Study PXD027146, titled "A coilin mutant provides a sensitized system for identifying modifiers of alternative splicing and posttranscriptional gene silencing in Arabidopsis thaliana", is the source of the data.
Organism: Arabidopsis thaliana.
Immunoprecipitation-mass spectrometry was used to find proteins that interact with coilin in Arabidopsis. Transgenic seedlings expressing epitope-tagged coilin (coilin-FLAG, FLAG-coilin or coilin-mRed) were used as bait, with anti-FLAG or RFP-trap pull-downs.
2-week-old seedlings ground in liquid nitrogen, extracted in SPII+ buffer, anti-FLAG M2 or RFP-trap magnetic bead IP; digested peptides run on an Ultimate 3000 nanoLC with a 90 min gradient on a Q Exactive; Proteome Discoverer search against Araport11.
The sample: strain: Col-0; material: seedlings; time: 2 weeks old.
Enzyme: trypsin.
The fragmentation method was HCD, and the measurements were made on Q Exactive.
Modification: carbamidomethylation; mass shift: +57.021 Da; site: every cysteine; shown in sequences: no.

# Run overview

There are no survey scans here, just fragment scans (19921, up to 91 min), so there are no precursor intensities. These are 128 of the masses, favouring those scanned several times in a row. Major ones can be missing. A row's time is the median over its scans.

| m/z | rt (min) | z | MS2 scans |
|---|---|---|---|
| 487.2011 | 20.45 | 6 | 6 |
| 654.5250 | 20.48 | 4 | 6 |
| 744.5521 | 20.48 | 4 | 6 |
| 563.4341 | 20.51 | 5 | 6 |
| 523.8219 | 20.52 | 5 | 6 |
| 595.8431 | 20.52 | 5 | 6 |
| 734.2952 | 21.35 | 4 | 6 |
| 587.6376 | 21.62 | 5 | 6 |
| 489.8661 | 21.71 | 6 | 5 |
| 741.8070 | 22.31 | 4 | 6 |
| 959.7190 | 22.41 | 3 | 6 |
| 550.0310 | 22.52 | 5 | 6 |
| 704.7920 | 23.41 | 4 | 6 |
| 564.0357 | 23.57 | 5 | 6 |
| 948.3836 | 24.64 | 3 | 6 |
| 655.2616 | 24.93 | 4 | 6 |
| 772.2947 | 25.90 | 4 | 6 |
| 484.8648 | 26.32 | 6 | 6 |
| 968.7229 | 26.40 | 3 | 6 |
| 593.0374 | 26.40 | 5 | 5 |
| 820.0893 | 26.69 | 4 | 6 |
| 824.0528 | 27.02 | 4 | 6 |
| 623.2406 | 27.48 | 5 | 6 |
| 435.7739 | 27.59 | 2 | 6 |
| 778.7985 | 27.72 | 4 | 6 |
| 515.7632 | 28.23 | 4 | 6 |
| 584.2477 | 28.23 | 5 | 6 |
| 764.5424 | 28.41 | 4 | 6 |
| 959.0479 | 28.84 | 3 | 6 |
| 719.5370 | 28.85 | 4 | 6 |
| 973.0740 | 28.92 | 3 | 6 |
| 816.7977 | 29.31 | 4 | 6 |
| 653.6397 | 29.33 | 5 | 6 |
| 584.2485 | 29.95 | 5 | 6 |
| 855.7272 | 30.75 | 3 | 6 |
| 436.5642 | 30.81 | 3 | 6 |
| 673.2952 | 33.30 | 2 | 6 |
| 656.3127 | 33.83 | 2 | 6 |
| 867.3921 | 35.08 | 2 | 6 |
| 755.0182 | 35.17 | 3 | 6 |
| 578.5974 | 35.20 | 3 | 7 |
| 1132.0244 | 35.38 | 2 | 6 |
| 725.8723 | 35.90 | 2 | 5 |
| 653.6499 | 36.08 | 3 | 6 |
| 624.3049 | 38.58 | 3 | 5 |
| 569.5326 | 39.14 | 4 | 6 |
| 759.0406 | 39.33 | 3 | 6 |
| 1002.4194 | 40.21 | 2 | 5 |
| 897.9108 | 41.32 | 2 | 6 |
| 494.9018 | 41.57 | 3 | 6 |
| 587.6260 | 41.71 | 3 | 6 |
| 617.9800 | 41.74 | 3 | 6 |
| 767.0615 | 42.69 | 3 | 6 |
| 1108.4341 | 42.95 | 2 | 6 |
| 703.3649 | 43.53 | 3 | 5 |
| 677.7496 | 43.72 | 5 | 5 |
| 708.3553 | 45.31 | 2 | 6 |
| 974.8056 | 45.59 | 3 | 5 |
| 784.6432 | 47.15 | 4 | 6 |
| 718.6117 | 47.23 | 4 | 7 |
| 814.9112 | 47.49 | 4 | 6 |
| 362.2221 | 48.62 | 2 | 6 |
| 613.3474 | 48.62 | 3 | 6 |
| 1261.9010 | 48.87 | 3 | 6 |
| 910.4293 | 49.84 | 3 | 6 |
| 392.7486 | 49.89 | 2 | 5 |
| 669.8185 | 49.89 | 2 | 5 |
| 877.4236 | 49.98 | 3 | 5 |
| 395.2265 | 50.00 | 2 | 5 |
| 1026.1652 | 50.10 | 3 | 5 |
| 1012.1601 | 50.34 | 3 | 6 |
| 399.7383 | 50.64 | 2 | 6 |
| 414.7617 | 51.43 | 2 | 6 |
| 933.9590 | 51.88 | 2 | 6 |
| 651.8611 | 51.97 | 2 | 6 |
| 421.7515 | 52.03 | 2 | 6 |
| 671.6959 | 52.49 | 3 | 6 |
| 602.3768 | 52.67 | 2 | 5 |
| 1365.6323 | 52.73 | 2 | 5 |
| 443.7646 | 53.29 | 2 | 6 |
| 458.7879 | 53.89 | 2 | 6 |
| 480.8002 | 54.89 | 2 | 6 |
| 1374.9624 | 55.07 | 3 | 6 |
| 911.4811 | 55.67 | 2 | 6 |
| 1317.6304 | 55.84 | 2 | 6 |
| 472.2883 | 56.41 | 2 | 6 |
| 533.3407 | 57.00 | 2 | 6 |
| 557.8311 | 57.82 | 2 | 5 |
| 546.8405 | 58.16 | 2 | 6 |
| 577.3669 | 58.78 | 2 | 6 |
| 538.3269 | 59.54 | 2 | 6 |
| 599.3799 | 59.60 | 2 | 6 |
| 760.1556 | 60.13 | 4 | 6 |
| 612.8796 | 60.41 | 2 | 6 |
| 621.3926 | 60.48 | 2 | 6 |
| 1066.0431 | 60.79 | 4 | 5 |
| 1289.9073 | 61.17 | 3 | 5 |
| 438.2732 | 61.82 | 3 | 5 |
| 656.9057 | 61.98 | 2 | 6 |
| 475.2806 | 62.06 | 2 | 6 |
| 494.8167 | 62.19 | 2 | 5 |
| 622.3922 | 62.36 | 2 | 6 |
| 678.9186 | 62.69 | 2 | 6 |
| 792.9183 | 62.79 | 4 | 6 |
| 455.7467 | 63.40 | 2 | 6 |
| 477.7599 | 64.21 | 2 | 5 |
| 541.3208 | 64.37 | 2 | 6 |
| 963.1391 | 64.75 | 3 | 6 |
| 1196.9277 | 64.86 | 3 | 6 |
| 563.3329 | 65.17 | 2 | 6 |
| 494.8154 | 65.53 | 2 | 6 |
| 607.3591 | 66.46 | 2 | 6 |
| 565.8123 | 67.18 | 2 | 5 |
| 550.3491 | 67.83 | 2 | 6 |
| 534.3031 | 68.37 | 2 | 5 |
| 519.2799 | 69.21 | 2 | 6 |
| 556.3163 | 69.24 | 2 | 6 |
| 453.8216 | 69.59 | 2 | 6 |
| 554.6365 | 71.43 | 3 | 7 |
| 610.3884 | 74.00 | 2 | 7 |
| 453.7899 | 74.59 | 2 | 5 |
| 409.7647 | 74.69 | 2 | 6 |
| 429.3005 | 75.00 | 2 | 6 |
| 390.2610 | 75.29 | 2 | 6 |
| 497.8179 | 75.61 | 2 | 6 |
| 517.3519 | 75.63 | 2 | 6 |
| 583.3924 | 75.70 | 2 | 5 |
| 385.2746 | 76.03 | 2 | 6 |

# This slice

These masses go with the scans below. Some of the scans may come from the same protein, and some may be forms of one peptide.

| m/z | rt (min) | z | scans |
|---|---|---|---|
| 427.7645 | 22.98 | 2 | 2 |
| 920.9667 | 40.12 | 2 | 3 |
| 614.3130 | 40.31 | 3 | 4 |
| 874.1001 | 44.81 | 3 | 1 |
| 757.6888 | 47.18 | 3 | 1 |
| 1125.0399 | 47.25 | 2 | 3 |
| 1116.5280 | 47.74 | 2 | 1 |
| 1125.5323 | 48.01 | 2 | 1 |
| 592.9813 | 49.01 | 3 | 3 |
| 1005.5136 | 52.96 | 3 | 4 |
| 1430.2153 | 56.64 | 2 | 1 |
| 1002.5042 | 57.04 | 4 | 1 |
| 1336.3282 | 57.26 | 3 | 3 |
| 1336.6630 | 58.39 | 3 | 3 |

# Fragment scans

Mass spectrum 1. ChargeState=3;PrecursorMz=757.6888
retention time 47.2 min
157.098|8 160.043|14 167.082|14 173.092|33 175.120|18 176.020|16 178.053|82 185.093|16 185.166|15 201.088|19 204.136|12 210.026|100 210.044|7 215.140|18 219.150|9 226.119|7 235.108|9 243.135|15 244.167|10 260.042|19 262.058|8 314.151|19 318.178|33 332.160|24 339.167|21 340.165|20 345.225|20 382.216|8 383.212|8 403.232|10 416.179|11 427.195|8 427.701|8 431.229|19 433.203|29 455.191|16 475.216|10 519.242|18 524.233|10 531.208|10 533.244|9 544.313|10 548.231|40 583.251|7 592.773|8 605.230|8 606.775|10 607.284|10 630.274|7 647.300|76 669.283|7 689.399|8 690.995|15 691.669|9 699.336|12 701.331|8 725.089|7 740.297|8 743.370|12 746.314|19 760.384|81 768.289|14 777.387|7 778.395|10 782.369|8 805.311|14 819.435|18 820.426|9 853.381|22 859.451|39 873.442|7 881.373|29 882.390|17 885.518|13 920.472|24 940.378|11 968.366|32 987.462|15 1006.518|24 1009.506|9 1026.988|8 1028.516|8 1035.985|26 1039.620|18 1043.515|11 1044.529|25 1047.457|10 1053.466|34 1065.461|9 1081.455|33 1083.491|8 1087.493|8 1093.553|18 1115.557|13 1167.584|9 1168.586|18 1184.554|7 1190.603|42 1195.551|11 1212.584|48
Identified fragments:
m/z 204.136: y2
m/z 318.178: y3
m/z 433.203: y4
m/z 548.231: y5
m/z 647.300: y6
m/z 760.384: y7
m/z 859.451: y8
m/z 1006.518: y9
m/z 1093.553: y10
m/z 1190.603: y11
m/z 987.462: y18 2+
m/z 1035.985: y19 2+
m/z 690.995: y19 3+
m/z 201.088: b2
m/z 805.311: b8
m/z 968.366: b9
m/z 1081.455: b10
m/z 416.179: y4-NH3
m/z 531.208: y5-NH3
m/z 630.274: y6-NH3
m/z 1026.988: y19-H2O 2+
m/z 173.092: a2
m/z 940.378: a9
m/z 1053.466: a10
m/z 226.119: int. PGA
m/z 314.151: int. PSF-H2O
m/z 332.160: int. PSF
m/z 431.229: int. PSFV
m/z 544.313: int. PSFVI
m/z 605.230: int. PGAND[Cation:Na]Q
Leading candidate: AEPGANDQYLPSFVIVDDNGK with a sodium ion in place of a proton (+21.982 Da) (unlocalised)
Confidence: 90%

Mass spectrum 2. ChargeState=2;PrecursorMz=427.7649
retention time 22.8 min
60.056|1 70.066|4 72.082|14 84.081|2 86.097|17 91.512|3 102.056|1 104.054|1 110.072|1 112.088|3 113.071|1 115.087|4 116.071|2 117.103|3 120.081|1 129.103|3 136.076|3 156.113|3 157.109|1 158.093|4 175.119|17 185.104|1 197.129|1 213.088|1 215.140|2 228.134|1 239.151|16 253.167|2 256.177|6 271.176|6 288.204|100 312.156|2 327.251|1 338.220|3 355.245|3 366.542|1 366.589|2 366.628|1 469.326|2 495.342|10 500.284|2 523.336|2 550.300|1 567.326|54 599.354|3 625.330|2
Identified fragments:
m/z 175.119: y1
m/z 288.204: y2
m/z 500.284: y4
m/z 599.354: y5
m/z 256.177: b2
m/z 355.245: b3
m/z 567.326: b5
m/z 157.109: y1-H2O
m/z 158.093: y1-NH3
m/z 271.176: y2-NH3
m/z 239.151: b2-NH3
m/z 338.220: b3-NH3
m/z 550.300: b5-NH3
m/z 327.251: a3
m/z 197.129: int. VP
m/z 213.088: int. PD
m/z 312.156: int. VPD
m/z 70.066: imm(P)
m/z 72.082: imm(V)
m/z 86.097: imm(L/I)
m/z 112.088: imm(R-NH3)
Leading candidate: VRVPDIR
Confidence: 95%

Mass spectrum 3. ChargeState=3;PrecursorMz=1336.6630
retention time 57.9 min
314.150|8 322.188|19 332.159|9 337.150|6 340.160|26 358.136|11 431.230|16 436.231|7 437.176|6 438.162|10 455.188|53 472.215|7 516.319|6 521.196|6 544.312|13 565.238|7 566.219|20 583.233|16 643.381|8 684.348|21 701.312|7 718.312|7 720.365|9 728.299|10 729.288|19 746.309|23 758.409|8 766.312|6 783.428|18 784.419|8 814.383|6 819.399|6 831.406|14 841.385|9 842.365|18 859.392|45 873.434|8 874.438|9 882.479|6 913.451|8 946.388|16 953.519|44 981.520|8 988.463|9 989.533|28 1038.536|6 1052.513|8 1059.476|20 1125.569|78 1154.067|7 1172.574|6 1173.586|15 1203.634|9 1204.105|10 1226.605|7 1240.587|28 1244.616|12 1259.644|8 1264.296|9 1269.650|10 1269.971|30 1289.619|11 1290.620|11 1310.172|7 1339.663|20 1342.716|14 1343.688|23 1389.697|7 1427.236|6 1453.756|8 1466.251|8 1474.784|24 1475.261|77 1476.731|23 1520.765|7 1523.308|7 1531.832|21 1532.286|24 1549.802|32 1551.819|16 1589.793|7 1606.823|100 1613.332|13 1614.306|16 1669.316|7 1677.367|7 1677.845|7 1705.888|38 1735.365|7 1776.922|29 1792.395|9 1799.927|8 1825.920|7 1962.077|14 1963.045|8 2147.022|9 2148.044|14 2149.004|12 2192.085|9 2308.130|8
Identified fragments:
m/z 322.188: y2
m/z 436.231: y3
m/z 684.348: y5
m/z 783.428: y6
m/z 882.479: y7
m/z 953.519: y8
m/z 1125.569: y10
m/z 1240.587: y11
m/z 1339.663: y12
m/z 1549.802: y14
m/z 1606.823: y15
m/z 1705.888: y16
m/z 1776.922: y17
m/z 981.520: y19 2+
m/z 2192.085: y21
m/z 1154.067: y22 2+
m/z 1475.261: y28 2+
m/z 1613.332: y30 2+
m/z 1677.367: y31 2+
m/z 1269.971: y36 3+
m/z 946.388: b9
m/z 1059.476: b10
m/z 1589.793: y15-NH3
m/z 1466.251: y28-H2O 2+
m/z 337.150: b4-H2O
m/z 766.312: b8-NH3
m/z 314.150: int. PSF-H2O
m/z 332.159: int. PSF
m/z 340.160: int. PGAN
m/z 358.136: int. NDQ
m/z 431.230: int. PSFV
m/z 455.188: int. PGAND
m/z 521.196: int. NDQY
m/z 544.312: int. PSFVI
m/z 643.381: int. PSFVIV
Leading candidate: AEPGANDQYLPSFVIVDDN[Deamidated]GKAVGPIVDGDAVVTFNFR
Confidence: 85%

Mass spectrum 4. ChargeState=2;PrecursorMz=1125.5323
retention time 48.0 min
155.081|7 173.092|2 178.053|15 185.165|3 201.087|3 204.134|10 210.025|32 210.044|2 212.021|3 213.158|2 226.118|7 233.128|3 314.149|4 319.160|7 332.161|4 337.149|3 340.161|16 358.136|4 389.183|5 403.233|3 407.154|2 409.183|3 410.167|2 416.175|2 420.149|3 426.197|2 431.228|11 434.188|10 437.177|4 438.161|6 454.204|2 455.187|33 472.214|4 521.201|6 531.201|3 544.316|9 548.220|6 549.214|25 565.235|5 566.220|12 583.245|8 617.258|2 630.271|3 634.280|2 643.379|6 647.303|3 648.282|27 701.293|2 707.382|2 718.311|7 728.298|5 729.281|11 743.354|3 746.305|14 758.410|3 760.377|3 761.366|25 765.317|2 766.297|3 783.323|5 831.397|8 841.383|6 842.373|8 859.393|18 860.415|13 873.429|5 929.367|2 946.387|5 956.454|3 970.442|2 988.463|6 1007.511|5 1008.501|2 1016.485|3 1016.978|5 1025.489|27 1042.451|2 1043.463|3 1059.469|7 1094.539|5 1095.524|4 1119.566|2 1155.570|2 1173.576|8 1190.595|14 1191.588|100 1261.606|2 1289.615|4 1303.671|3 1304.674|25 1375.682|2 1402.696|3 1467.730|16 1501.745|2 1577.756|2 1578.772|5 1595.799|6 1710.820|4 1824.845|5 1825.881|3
Relative to scan 1, this peptide measures about 20.99 Da lighter. The peaks in common include scan 1's b2 and y2. Shifted by that mass, divided by the ion's charge: scan 1's y19 2+ to 1025.489.
Identified fragments:
m/z 204.134: y2
m/z 319.160: y3
m/z 434.188: y4
m/z 549.214: y5
m/z 648.282: y6
m/z 761.366: y7
m/z 1007.511: y9
m/z 1094.539: y10
m/z 1191.588: y11
m/z 1304.674: y12
m/z 1467.730: y13
m/z 1595.799: y14
m/z 1710.820: y15
m/z 1025.489: y19 2+
m/z 201.087: b2
m/z 426.197: b5
m/z 783.323: b8
m/z 946.387: b9
m/z 1059.469: b10
m/z 416.175: y4-H2O
m/z 531.201: y5-H2O
m/z 630.271: y6-H2O
m/z 743.354: y7-H2O
m/z 1173.576: y11-H2O
m/z 1578.772: y14-NH3
m/z 1016.485: y19-H2O 2+
m/z 1016.978: y19-NH3 2+
m/z 337.149: b4-H2O
m/z 765.317: b8-H2O
m/z 766.297: b8-NH3
m/z 929.367: b9-NH3
m/z 1042.451: b10-NH3
m/z 173.092: a2
m/z 155.081: int. PG
m/z 185.165: int. VI-CO
m/z 213.158: int. VI
m/z 226.118: int. PGA
m/z 314.149: int. PSF-H2O
m/z 332.161: int. PSF
m/z 340.161: int. PGAN
m/z 358.136: int. NDQ
m/z 407.154: int. DQY
m/z 431.228: int. PSFV
m/z 455.187: int. PGAND
m/z 521.201: int. NDQY
m/z 544.316: int. PSFVI
m/z 583.245: int. PGANDQ
m/z 643.379: int. PSFVIV
Leading candidate: AEPGANDQYLPSFVIVDDN[Deamidated]GK
Confidence: 99%

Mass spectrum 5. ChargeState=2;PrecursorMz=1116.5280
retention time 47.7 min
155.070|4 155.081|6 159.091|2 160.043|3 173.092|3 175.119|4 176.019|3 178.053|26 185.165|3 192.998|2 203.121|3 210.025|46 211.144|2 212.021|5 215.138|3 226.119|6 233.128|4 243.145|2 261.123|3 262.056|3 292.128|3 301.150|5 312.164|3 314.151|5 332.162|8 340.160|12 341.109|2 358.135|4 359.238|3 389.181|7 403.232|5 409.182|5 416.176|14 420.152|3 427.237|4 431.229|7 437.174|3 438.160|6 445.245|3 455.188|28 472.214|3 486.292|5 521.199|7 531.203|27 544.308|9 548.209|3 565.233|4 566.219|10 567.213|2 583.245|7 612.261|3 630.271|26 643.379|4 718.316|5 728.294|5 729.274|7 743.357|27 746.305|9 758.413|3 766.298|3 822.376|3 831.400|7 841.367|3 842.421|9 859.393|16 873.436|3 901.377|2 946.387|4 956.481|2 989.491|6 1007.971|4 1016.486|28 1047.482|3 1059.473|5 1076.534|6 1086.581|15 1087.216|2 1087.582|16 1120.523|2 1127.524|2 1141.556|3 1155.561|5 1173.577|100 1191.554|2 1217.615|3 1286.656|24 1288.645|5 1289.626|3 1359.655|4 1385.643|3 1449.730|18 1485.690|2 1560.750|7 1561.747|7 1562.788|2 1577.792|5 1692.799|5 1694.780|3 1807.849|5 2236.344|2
Relative to scan 4, the neutral mass is about 18.01 Da lighter. Recurring here: that scan's b9 and b10. Moved by the same mass: scan 4's y3 to 301.150, y4 to 416.176, y5 to 531.203, y6 to 630.271, y7 to 743.357.
Identified fragments:
m/z 301.150: y3
m/z 416.176: y4
m/z 531.203: y5
m/z 630.271: y6
m/z 743.357: y7
m/z 842.421: y8
m/z 989.491: y9
m/z 1076.534: y10
m/z 1173.577: y11
m/z 1286.656: y12
m/z 1449.730: y13
m/z 1577.792: y14
m/z 1692.799: y15
m/z 1016.486: y19 2+
m/z 946.387: b9
m/z 1059.473: b10
m/z 612.261: y6-H2O
m/z 1155.561: y11-H2O
m/z 1560.750: y14-NH3
m/z 1007.971: y19-NH3 2+
m/z 766.298: b8-NH3
m/z 173.092: a2
m/z 155.081: int. PG
m/z 211.144: int. LP
m/z 226.119: int. PGA
m/z 292.128: int. QY
m/z 314.151: int. PSF-H2O
m/z 332.162: int. PSF
m/z 340.160: int. PGAN
m/z 358.135: int. NDQ
m/z 431.229: int. PSFV
m/z 445.245: int. LPSF
m/z 455.188: int. PGAND
m/z 521.199: int. NDQY
m/z 544.308: int. PSFVI
m/z 583.245: int. PGANDQ
m/z 643.379: int. PSFVIV
m/z 1561.747: y14-NH3 13C
Leading candidate: AEPGANDQYLPSFVIVDDN[Ammonia-loss]GK
Confidence: 75%

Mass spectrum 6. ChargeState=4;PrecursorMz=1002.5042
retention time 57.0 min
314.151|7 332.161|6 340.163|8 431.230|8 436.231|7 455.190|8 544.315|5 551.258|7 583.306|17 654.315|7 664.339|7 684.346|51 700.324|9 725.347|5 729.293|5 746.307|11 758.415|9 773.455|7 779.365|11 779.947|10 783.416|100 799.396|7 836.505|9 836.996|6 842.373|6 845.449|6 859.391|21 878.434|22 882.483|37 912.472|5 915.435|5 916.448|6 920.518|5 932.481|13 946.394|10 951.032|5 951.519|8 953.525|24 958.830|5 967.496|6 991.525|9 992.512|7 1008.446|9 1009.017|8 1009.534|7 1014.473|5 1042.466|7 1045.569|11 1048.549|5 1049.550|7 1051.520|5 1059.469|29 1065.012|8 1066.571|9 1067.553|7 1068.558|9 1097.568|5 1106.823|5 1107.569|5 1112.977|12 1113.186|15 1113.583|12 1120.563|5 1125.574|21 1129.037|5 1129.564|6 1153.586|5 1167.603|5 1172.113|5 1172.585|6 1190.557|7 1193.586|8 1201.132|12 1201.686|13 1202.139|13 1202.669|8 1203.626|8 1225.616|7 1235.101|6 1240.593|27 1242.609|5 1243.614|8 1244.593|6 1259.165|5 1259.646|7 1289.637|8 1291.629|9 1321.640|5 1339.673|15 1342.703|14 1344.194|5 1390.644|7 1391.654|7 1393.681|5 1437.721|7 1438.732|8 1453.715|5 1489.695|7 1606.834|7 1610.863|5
Relative to scan 3, this peptide measures about 0.98 Da lighter. Shared peaks include that scan's y5, y6, y7, y8, y10, y11, y12 and y15. Moved by the same mass, divided by the ion's charge: that scan's y22 2+ to 1153.586.
Identified fragments:
m/z 436.231: y3
m/z 583.306: y4
m/z 684.346: y5
m/z 783.416: y6
m/z 882.483: y7
m/z 953.525: y8
m/z 1068.558: y9
m/z 1125.574: y10
m/z 1240.593: y11
m/z 1339.673: y12
m/z 1606.834: y15
m/z 1153.586: y22 2+
m/z 1259.646: y24 2+
m/z 946.394: b9
m/z 1059.469: b10
m/z 1390.644: b13
m/z 1489.695: b14
m/z 1051.520: y9-NH3
m/z 1107.569: y10-H2O
m/z 1321.640: y12-H2O
m/z 1042.466: b10-NH3
m/z 314.151: int. PSF-H2O
m/z 332.161: int. PSF
m/z 340.163: int. PGAN
m/z 431.230: int. PSFV
m/z 455.190: int. PGAND
m/z 544.315: int. PSFVI
m/z 1391.654: b13 13C
Leading candidate: AEPGANDQYLPSFVIVDDNGKAVGPIVDGDAVVTFNFR
Confidence: 90%

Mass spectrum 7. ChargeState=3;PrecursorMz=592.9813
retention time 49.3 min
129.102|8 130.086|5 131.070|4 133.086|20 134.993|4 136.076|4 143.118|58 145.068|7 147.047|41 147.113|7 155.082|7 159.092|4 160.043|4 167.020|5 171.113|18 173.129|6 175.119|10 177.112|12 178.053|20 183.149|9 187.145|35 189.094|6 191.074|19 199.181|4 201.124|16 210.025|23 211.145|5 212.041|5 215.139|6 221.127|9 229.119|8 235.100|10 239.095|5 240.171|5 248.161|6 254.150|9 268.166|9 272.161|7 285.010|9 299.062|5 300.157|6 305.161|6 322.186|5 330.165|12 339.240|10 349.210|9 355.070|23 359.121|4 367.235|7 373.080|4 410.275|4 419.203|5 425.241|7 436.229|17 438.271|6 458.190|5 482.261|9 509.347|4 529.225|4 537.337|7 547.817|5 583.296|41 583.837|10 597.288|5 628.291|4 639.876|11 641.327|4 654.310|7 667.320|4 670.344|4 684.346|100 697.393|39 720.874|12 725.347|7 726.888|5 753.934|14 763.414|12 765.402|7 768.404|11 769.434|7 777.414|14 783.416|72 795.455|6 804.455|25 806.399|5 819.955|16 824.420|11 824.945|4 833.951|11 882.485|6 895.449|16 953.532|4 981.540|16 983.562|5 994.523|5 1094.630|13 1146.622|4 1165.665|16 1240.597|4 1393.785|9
Compared with scan 6, this peptide measures about 2230.07 Da lighter. Recurring here: that scan's y3, y4, y5, y6, y7, y8 and y11.
Identified fragments:
m/z 175.119: y1
m/z 322.186: y2
m/z 436.229: y3
m/z 583.296: y4
m/z 684.346: y5
m/z 783.416: y6
m/z 882.485: y7
m/z 953.532: y8
m/z 1240.597: y11
m/z 670.344: y12 2+
m/z 726.888: y13 2+
m/z 171.113: b2
m/z 438.271: b5
m/z 537.337: b6
m/z 824.420: b9
m/z 895.449: b10
m/z 994.523: b11
m/z 305.161: y2-NH3
m/z 419.203: y3-NH3
m/z 667.320: y5-NH3
m/z 765.402: y6-H2O
m/z 806.399: b9-H2O
m/z 143.118: a2
m/z 410.275: a5
m/z 509.347: a6
m/z 254.150: int. VGP
m/z 268.166: int. GPI
m/z 359.121: int. DGDA
m/z 367.235: int. VGPI
m/z 425.241: int. PIVD
m/z 482.261: int. PIVDG
m/z 597.288: int. PIVDGD
Leading candidate: AVGPIVDGDAVVTFNFR
Confidence: 99%

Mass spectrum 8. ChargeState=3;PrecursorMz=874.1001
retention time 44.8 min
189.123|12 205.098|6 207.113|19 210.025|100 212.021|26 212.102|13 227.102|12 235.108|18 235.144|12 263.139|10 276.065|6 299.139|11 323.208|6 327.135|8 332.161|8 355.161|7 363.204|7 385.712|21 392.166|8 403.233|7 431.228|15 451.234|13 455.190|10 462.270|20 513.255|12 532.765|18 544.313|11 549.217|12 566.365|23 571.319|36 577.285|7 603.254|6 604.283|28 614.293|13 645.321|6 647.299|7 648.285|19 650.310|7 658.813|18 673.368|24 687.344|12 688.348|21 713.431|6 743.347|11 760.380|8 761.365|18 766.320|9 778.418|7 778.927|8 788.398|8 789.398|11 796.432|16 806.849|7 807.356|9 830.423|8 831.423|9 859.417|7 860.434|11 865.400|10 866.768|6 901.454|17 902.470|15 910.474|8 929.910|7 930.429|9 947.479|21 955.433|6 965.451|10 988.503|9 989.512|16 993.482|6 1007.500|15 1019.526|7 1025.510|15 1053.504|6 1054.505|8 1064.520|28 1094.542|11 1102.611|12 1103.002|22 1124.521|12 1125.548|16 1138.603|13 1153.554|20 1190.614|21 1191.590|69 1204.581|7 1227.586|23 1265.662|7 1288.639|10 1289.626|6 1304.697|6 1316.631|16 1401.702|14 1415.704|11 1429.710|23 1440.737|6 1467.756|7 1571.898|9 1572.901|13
Relative to scan 4, the neutral mass is about 370.23 Da heavier. Shared peaks include that scan's y5, y6, y7, y9, y10, y11, y12 and y13. Moved by the same mass: that scan's b2 to 571.319 (b5 here), b5 to 796.432 (b8 here), b8 to 1153.554 (b11 here), b9 to 1316.631 (b12 here), b10 to 1429.710 (b13 here).
Identified fragments:
m/z 549.217: y5
m/z 648.285: y6
m/z 761.365: y7
m/z 860.434: y8
m/z 1007.500: y9
m/z 1094.542: y10
m/z 1191.590: y11
m/z 1304.697: y12
m/z 1467.756: y13
m/z 1125.548: y21 2+
m/z 571.319: b5
m/z 363.204: b7 2+
m/z 796.432: b8
m/z 910.474: b9
m/z 1025.510: b10
m/z 513.255: b10 2+
m/z 1153.554: b11
m/z 577.285: b11 2+
m/z 1316.631: b12
m/z 658.813: b12 2+
m/z 1429.710: b13
m/z 743.347: y7-H2O
m/z 989.512: y9-H2O
m/z 789.398: y14-H2O 2+
m/z 778.418: b8-H2O
m/z 650.310: b12-NH3 2+
m/z 332.161: int. PSF
m/z 355.161: int. AEPG
m/z 431.228: int. PSFV
m/z 455.190: int. PGAND
m/z 544.313: int. PSFVI
Leading candidate: TLRAEPGANDQYLPSFVIVDDN[Deamidated]GK
Confidence: 85%

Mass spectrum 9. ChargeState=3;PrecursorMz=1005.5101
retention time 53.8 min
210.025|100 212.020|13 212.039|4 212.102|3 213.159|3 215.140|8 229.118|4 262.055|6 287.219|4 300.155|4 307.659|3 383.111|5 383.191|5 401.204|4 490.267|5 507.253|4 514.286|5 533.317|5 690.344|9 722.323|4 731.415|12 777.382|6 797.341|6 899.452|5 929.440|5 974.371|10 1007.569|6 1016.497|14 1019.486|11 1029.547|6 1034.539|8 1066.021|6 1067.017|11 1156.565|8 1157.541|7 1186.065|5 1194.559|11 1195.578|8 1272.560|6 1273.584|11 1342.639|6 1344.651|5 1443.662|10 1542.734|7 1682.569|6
Identified fragments:
m/z 533.317: y4
m/z 777.382: y6
m/z 1019.486: y9
m/z 1156.565: y10
m/z 1342.639: y12
m/z 1443.662: y13
m/z 722.323: y13 2+
m/z 1542.734: y14
m/z 1016.497: y19 2+
m/z 1066.021: y20 2+
m/z 215.140: b2
m/z 514.286: b5
m/z 1186.065: y22-NH3 2+
m/z 300.155: int. LDA
Leading candidate: TILDAIEQVGGIYVVTADHGNAEDMVKR
Confidence: 90%

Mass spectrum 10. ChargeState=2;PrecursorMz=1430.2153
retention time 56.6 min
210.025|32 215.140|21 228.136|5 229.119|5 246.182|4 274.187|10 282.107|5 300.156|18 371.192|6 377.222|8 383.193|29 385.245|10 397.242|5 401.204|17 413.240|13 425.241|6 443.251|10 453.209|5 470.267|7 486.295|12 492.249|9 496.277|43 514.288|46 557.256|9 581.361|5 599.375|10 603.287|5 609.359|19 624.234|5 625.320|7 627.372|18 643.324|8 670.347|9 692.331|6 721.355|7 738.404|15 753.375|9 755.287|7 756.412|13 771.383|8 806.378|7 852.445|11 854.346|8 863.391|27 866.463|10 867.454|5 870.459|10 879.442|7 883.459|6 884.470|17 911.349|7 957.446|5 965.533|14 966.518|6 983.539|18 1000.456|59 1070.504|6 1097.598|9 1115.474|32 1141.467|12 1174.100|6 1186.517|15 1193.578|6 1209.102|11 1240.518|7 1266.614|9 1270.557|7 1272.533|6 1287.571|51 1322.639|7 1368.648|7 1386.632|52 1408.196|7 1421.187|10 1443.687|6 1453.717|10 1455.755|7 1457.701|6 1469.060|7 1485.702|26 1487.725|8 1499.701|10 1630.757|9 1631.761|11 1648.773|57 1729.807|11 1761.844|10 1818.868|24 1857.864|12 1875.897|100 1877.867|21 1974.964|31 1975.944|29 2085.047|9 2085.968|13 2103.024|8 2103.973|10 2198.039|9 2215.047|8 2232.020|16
Identified fragments:
m/z 246.182: y2
m/z 377.222: y3
m/z 492.249: y4
m/z 692.331: y6
m/z 806.378: y7
m/z 863.391: y8
m/z 1000.456: y9
m/z 1115.474: y10
m/z 1186.517: y11
m/z 1287.571: y12
m/z 1386.632: y13
m/z 1485.702: y14
m/z 1648.773: y15
m/z 1761.844: y16
m/z 1818.868: y17
m/z 1875.897: y18
m/z 1974.964: y19
m/z 2103.024: y20
m/z 1322.639: y25 2+
m/z 215.140: b2
m/z 443.251: b4
m/z 514.288: b5
m/z 627.372: b6
m/z 756.412: b7
m/z 884.470: b8
m/z 983.539: b9
m/z 1097.598: b11
m/z 603.287: y5-H2O
m/z 1270.557: y12-NH3
m/z 1630.757: y15-H2O
m/z 1631.761: y15-NH3
m/z 1857.864: y18-H2O
m/z 2085.968: y20-NH3
m/z 2215.047: y21-NH3
m/z 425.241: b4-H2O
m/z 496.277: b5-H2O
m/z 609.359: b6-H2O
m/z 738.404: b7-H2O
m/z 866.463: b8-H2O
m/z 867.454: b8-NH3
m/z 965.533: b9-H2O
m/z 966.518: b9-NH3
m/z 1455.755: b14-NH3
m/z 486.295: a5
m/z 599.375: a6
m/z 1421.187: p-NH3 2+
m/z 228.136: int. QV
m/z 229.119: int. LD
m/z 300.156: int. LDA
m/z 371.192: int. IEQ
m/z 413.240: int. ILDA
Leading candidate: TILDAIEQVGGIYVVTADHGNAEDMVK as its M+1 isotope
Confidence: 99%

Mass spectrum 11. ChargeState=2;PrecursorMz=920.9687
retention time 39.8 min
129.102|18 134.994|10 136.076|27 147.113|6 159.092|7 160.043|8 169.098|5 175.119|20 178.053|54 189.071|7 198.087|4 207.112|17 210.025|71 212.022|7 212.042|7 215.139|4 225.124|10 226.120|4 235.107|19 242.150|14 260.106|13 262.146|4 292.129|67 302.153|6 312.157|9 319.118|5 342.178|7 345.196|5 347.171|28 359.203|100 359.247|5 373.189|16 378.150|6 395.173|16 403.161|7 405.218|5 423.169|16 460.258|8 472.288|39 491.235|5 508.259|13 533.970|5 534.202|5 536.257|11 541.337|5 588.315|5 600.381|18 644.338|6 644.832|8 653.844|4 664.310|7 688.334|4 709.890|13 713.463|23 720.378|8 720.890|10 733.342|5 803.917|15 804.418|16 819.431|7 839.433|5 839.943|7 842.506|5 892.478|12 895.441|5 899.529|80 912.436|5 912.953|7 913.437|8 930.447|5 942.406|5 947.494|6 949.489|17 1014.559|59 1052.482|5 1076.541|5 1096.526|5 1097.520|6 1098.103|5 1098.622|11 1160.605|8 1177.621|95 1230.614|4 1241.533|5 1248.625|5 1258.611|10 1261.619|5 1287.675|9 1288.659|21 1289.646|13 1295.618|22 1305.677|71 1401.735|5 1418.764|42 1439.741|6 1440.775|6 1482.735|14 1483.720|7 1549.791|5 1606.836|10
Identified fragments:
m/z 175.119: y1
m/z 262.146: y2
m/z 359.203: y3
m/z 472.288: y4
m/z 600.381: y5
m/z 713.463: y6
m/z 842.506: y7
m/z 899.529: y8
m/z 1014.559: y9
m/z 1177.621: y10
m/z 1305.677: y11
m/z 1418.764: y12
m/z 709.890: y12 2+
m/z 1549.791: y13
m/z 1606.836: y14
m/z 803.917: y14 2+
m/z 839.433: y15 2+
m/z 235.107: b2
m/z 292.129: b3
m/z 423.169: b4
m/z 536.257: b5
m/z 664.310: b6
m/z 942.406: b8
m/z 1241.533: b11
m/z 1482.735: b13
m/z 342.178: y3-NH3
m/z 1160.605: y10-NH3
m/z 1287.675: y11-H2O
m/z 1288.659: y11-NH3
m/z 644.338: y11-H2O 2+
m/z 644.832: y11-NH3 2+
m/z 1401.735: y12-NH3
m/z 733.342: b13-NH3 2+
m/z 207.112: a2
m/z 395.173: a4
m/z 508.259: a5
m/z 189.071: int. GM
m/z 242.150: int. LQ
m/z 260.106: int. AGM
m/z 302.153: int. GML
m/z 373.189: int. MLQ
m/z 136.076: imm(Y)
m/z 804.418: y14 2+ 13C
Leading candidate: YAGMLQYDGELKLPSR
Confidence: 99%

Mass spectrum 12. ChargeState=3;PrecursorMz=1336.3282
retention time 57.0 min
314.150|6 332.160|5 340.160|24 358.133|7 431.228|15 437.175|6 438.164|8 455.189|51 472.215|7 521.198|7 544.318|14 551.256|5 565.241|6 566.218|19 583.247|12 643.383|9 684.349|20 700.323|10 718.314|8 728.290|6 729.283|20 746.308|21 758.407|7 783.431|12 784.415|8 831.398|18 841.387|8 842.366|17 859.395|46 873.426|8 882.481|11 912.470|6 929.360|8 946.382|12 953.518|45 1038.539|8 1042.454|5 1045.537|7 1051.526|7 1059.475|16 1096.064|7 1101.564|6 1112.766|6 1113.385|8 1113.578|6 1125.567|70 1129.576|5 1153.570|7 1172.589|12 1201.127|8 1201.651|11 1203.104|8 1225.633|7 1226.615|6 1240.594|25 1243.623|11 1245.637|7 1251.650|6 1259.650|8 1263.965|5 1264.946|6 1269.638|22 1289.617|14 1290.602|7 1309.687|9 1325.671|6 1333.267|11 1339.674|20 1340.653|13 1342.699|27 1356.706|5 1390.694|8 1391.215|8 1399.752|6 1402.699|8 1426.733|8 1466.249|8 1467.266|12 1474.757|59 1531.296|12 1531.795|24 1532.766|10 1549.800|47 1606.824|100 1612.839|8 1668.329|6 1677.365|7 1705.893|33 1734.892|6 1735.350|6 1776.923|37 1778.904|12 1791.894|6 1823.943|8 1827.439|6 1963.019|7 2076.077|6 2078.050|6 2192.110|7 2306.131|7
The same neutral mass as scan 6, in a different charge state and at about the same time. Shared peaks include scan 6's y7, y8, y10, y11, y12, y15, y22 2+ and y24 2+.
Identified fragments:
m/z 684.349: y5
m/z 882.481: y7
m/z 953.518: y8
m/z 1125.567: y10
m/z 1240.594: y11
m/z 1339.674: y12
m/z 1549.800: y14
m/z 1606.824: y15
m/z 1705.893: y16
m/z 1776.923: y17
m/z 2076.077: y20
m/z 1038.539: y20 2+
m/z 1096.064: y21 2+
m/z 2306.131: y22
m/z 1153.570: y22 2+
m/z 1203.104: y23 2+
m/z 1259.650: y24 2+
m/z 1474.757: y28 2+
m/z 1531.296: y29 2+
m/z 1612.839: y30 2+
m/z 1269.638: y36 3+
m/z 946.382: b9
m/z 1059.475: b10
m/z 1051.526: y9-NH3
m/z 1531.795: y14-H2O
m/z 1532.766: y14-NH3
m/z 1466.249: y28-NH3 2+
m/z 1668.329: y31-NH3 2+
m/z 929.360: b9-NH3
m/z 1042.454: b10-NH3
m/z 1325.671: b26-H2O 2+
m/z 314.150: int. PSF-H2O
m/z 332.160: int. PSF
m/z 340.160: int. PGAN
m/z 358.133: int. NDQ
m/z 431.228: int. PSFV
m/z 455.189: int. PGAND
m/z 521.198: int. NDQY
m/z 583.247: int. PGANDQ
m/z 643.383: int. PSFVIV
Leading candidate: AEPGANDQYLPSFVIVDDNGKAVGPIVDGDAVVTFNFR
Confidence: 90%

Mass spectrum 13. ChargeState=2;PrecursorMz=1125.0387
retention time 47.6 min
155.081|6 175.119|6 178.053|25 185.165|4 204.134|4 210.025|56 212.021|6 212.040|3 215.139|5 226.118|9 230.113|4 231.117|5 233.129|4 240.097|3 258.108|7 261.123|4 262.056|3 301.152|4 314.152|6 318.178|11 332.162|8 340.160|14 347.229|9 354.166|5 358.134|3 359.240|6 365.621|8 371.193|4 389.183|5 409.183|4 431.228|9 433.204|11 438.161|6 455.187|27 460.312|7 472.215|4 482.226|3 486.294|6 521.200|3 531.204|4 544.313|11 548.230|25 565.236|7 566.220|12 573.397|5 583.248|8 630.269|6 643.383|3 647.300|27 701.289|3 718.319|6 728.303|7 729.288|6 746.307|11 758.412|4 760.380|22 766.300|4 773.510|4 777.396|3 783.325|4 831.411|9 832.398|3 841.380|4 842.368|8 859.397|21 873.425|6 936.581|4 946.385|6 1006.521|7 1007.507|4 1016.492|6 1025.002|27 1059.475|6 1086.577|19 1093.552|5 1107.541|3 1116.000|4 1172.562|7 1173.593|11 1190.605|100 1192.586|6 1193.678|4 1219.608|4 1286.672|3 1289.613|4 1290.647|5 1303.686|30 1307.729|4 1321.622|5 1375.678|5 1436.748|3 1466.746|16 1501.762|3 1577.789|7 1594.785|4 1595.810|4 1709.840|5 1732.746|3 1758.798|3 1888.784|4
Against scan 4, this peptide measures about 0.99 Da lighter. Recurring here: that scan's b8, b9, b10 and y2. Shifted by that mass: that scan's y3 to 318.178, y4 to 433.204, y5 to 548.230, y6 to 647.300, y7 to 760.380.
Identified fragments:
m/z 204.134: y2
m/z 318.178: y3
m/z 433.204: y4
m/z 548.230: y5
m/z 647.300: y6
m/z 760.380: y7
m/z 1006.521: y9
m/z 1093.552: y10
m/z 1190.605: y11
m/z 1303.686: y12
m/z 1466.746: y13
m/z 1709.840: y15
m/z 1025.002: y19 2+
m/z 783.325: b8
m/z 946.385: b9
m/z 1059.475: b10
m/z 301.152: y3-NH3
m/z 531.204: y5-NH3
m/z 630.269: y6-NH3
m/z 1286.672: y12-NH3
m/z 1577.789: y14-NH3
m/z 1016.492: y19-NH3 2+
m/z 766.300: b8-NH3
m/z 155.081: int. PG
m/z 226.118: int. PGA
m/z 314.152: int. PSF-H2O
m/z 332.162: int. PSF
m/z 340.160: int. PGAN
m/z 358.134: int. NDQ
m/z 431.228: int. PSFV
m/z 455.187: int. PGAND
m/z 521.200: int. NDQY
m/z 544.313: int. PSFVI
m/z 583.248: int. PGANDQ
m/z 643.383: int. PSFVIV
Leading candidate: AEPGANDQYLPSFVIVDDNGK
Confidence: 99%

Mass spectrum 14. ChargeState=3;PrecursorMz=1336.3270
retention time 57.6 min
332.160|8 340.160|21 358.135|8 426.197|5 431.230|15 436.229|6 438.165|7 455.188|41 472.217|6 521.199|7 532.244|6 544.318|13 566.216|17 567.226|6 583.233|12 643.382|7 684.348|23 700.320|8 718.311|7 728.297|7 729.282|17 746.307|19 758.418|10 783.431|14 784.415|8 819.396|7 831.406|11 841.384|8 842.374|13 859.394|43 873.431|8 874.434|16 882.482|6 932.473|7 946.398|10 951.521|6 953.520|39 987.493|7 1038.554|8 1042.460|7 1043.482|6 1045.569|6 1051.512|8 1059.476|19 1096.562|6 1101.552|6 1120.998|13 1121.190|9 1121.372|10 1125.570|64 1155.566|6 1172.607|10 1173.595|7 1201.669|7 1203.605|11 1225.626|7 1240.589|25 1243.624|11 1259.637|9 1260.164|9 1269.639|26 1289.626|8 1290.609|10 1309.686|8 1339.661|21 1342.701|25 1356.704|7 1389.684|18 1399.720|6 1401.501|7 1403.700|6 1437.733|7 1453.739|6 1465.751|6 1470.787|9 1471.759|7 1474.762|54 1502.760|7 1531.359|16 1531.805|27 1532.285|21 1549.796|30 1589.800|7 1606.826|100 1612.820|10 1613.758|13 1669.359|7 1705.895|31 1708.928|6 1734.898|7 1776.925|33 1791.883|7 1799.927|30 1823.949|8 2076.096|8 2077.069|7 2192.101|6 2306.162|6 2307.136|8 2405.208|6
The same precursor as scan 12. Shared peaks include that scan's y16, y17, y20, y20 2+, y22, y24 2+, y28 2+ and y36 3+.
Identified fragments:
m/z 436.229: y3
m/z 684.348: y5
m/z 882.482: y7
m/z 953.520: y8
m/z 1125.570: y10
m/z 1240.589: y11
m/z 1339.661: y12
m/z 1549.796: y14
m/z 1606.826: y15
m/z 1705.895: y16
m/z 1776.925: y17
m/z 2076.096: y20
m/z 1038.554: y20 2+
m/z 2306.162: y22
m/z 2405.208: y23
m/z 1259.637: y24 2+
m/z 1474.762: y28 2+
m/z 1269.639: y36 3+
m/z 426.197: b5
m/z 946.398: b9
m/z 1059.476: b10
m/z 1612.820: b32 2+
m/z 1051.512: y9-NH3
m/z 1531.805: y14-H2O
m/z 1589.800: y15-NH3
m/z 1465.751: y28-H2O 2+
m/z 1042.460: b10-NH3
m/z 332.160: int. PSF
m/z 340.160: int. PGAN
m/z 358.135: int. NDQ
m/z 431.230: int. PSFV
m/z 455.188: int. PGAND
m/z 521.199: int. NDQY
m/z 643.382: int. PSFVIV
Leading candidate: AEPGANDQYLPSFVIVDDNGKAVGPIVDGDAVVTFNFR
Confidence: 99%

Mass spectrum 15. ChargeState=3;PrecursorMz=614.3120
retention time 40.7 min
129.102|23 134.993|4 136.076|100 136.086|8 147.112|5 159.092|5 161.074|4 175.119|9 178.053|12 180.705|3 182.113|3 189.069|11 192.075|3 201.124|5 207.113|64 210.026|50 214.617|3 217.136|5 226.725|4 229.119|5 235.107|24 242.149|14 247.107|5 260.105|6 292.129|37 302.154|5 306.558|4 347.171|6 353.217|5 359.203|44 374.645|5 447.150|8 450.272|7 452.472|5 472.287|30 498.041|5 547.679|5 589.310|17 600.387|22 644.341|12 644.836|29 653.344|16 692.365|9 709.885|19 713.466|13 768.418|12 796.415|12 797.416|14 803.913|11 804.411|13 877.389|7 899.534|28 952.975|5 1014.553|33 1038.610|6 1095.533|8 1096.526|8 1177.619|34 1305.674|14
Same neutral mass as scan 11, in a different charge state. Shared peaks include that scan's y5, y6, y8, y9, y10, y11, y12 2+ and y14 2+.
Identified fragments:
m/z 175.119: y1
m/z 359.203: y3
m/z 472.287: y4
m/z 600.387: y5
m/z 713.466: y6
m/z 899.534: y8
m/z 450.272: y8 2+
m/z 1014.553: y9
m/z 1177.619: y10
m/z 589.310: y10 2+
m/z 1305.674: y11
m/z 653.344: y11 2+
m/z 709.885: y12 2+
m/z 803.913: y14 2+
m/z 235.107: b2
m/z 292.129: b3
m/z 644.341: y11-H2O 2+
m/z 644.836: y11-NH3 2+
m/z 207.113: a2
m/z 161.074: int. GM-CO
m/z 189.069: int. GM
m/z 242.149: int. LQ
m/z 260.105: int. AGM
m/z 302.154: int. GML
m/z 136.076: imm(Y)
m/z 804.411: y14 2+ 13C
Leading candidate: YAGMLQYDGELKLPSR
Confidence: 99%

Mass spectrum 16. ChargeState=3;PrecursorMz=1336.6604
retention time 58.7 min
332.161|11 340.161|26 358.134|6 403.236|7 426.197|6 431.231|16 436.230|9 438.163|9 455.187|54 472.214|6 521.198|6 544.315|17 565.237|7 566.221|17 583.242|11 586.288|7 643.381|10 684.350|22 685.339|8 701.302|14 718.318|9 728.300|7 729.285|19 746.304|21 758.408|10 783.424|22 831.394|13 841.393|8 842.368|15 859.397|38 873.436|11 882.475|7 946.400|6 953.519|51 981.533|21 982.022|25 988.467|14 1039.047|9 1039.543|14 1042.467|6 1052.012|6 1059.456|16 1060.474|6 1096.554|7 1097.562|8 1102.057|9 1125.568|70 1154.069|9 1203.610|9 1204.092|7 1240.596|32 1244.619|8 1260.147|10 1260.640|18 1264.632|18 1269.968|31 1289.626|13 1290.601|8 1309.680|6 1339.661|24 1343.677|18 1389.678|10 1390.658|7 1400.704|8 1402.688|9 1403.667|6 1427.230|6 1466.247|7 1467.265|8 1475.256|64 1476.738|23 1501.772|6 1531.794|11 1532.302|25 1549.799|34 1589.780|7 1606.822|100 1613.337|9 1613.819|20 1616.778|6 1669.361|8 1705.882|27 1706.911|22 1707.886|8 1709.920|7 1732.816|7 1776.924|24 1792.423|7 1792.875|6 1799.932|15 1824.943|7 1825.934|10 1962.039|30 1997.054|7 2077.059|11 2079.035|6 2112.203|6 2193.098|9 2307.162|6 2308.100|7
Same precursor as scan 3. Recurring here: that scan's y15, y16, y17, y19 2+, y22 2+, y28 2+, y30 2+ and y36 3+.
Identified fragments:
m/z 436.230: y3
m/z 684.350: y5
m/z 783.424: y6
m/z 882.475: y7
m/z 953.519: y8
m/z 1125.568: y10
m/z 1240.596: y11
m/z 1339.661: y12
m/z 1549.799: y14
m/z 1606.822: y15
m/z 1705.882: y16
m/z 1776.924: y17
m/z 1962.039: y19
m/z 981.533: y19 2+
m/z 2077.059: y20
m/z 1039.047: y20 2+
m/z 1096.554: y21 2+
m/z 2307.162: y22
m/z 1154.069: y22 2+
m/z 1203.610: y23 2+
m/z 1260.147: y24 2+
m/z 1309.680: y25 2+
m/z 1475.256: y28 2+
m/z 1531.794: y29 2+
m/z 1613.337: y30 2+
m/z 1269.968: y36 3+
m/z 426.197: b5
m/z 946.400: b9
m/z 1059.456: b10
m/z 1589.780: y15-NH3
m/z 1466.247: y28-H2O 2+
m/z 1042.467: b10-NH3
m/z 332.161: int. PSF
m/z 340.161: int. PGAN
m/z 358.134: int. NDQ
m/z 431.231: int. PSFV
m/z 455.187: int. PGAND
m/z 521.198: int. NDQY
m/z 544.315: int. PSFVI
m/z 643.381: int. PSFVIV
m/z 1039.543: y20 2+ 13C
m/z 1260.640: y24 2+ 13C
m/z 1532.302: y29 2+ 13C
Leading candidate: AEPGANDQYLPSFVIVDDN[Deamidated]GKAVGPIVDGDAVVTFNFR
Confidence: 98%

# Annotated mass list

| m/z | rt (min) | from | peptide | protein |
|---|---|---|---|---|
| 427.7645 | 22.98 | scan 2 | VRVPDIR | PGM2 |
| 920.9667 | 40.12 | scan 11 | YAGMLQYDGELKLPSR | PGM2 (or a close relative) |
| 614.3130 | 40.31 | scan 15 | YAGMLQYDGELKLPSR | PGM2 (or a close relative) |
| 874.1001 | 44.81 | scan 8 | TLRAEPGANDQYLPSFVIVDDN[Deamidated]GK | PGM2 |
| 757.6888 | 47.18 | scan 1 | AEPGANDQYLPSFVIVDDNGK + a sodium ion in place of a proton (+21.982 Da) (site open) | PGM2 |
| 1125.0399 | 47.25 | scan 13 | AEPGANDQYLPSFVIVDDNGK | PGM2 |
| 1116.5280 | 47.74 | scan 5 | AEPGANDQYLPSFVIVDDN[Ammonia-loss]GK (uncertain) | PGM2, if the peptide is right |
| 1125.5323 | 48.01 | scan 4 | AEPGANDQYLPSFVIVDDN[Deamidated]GK | PGM2 |
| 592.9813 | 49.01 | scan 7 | AVGPIVDGDAVVTFNFR | PGM2 (or a close relative) |
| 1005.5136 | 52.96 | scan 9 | TILDAIEQVGGIYVVTADHGNAEDMVKR | PGM2 |
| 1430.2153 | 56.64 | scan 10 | TILDAIEQVGGIYVVTADHGNAEDMVK as its M+1 isotope | PGM2 |
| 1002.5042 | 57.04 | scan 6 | AEPGANDQYLPSFVIVDDNGKAVGPIVDGDAVVTFNFR | PGM2 |
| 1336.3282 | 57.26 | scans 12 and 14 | AEPGANDQYLPSFVIVDDNGKAVGPIVDGDAVVTFNFR | PGM2 |
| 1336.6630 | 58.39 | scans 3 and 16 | AEPGANDQYLPSFVIVDDN[Deamidated]GKAVGPIVDGDAVVTFNFR | PGM2 |

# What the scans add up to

- Scans 1, 2, 3, 4, 6, 7, 8, 9, 10, 11, 12, 13, 14, 15 and 16: 8 peptides of Probable 2,3-bisphosphoglycerate-independent phosphoglycerate mutase 2 (PGM2, Q9M9K1). These scans cover residues 247-287, 309-331 and 455-482 of its 560 residues. 2 of the peptides could also come from a close relative. Scan 5 may belong here too.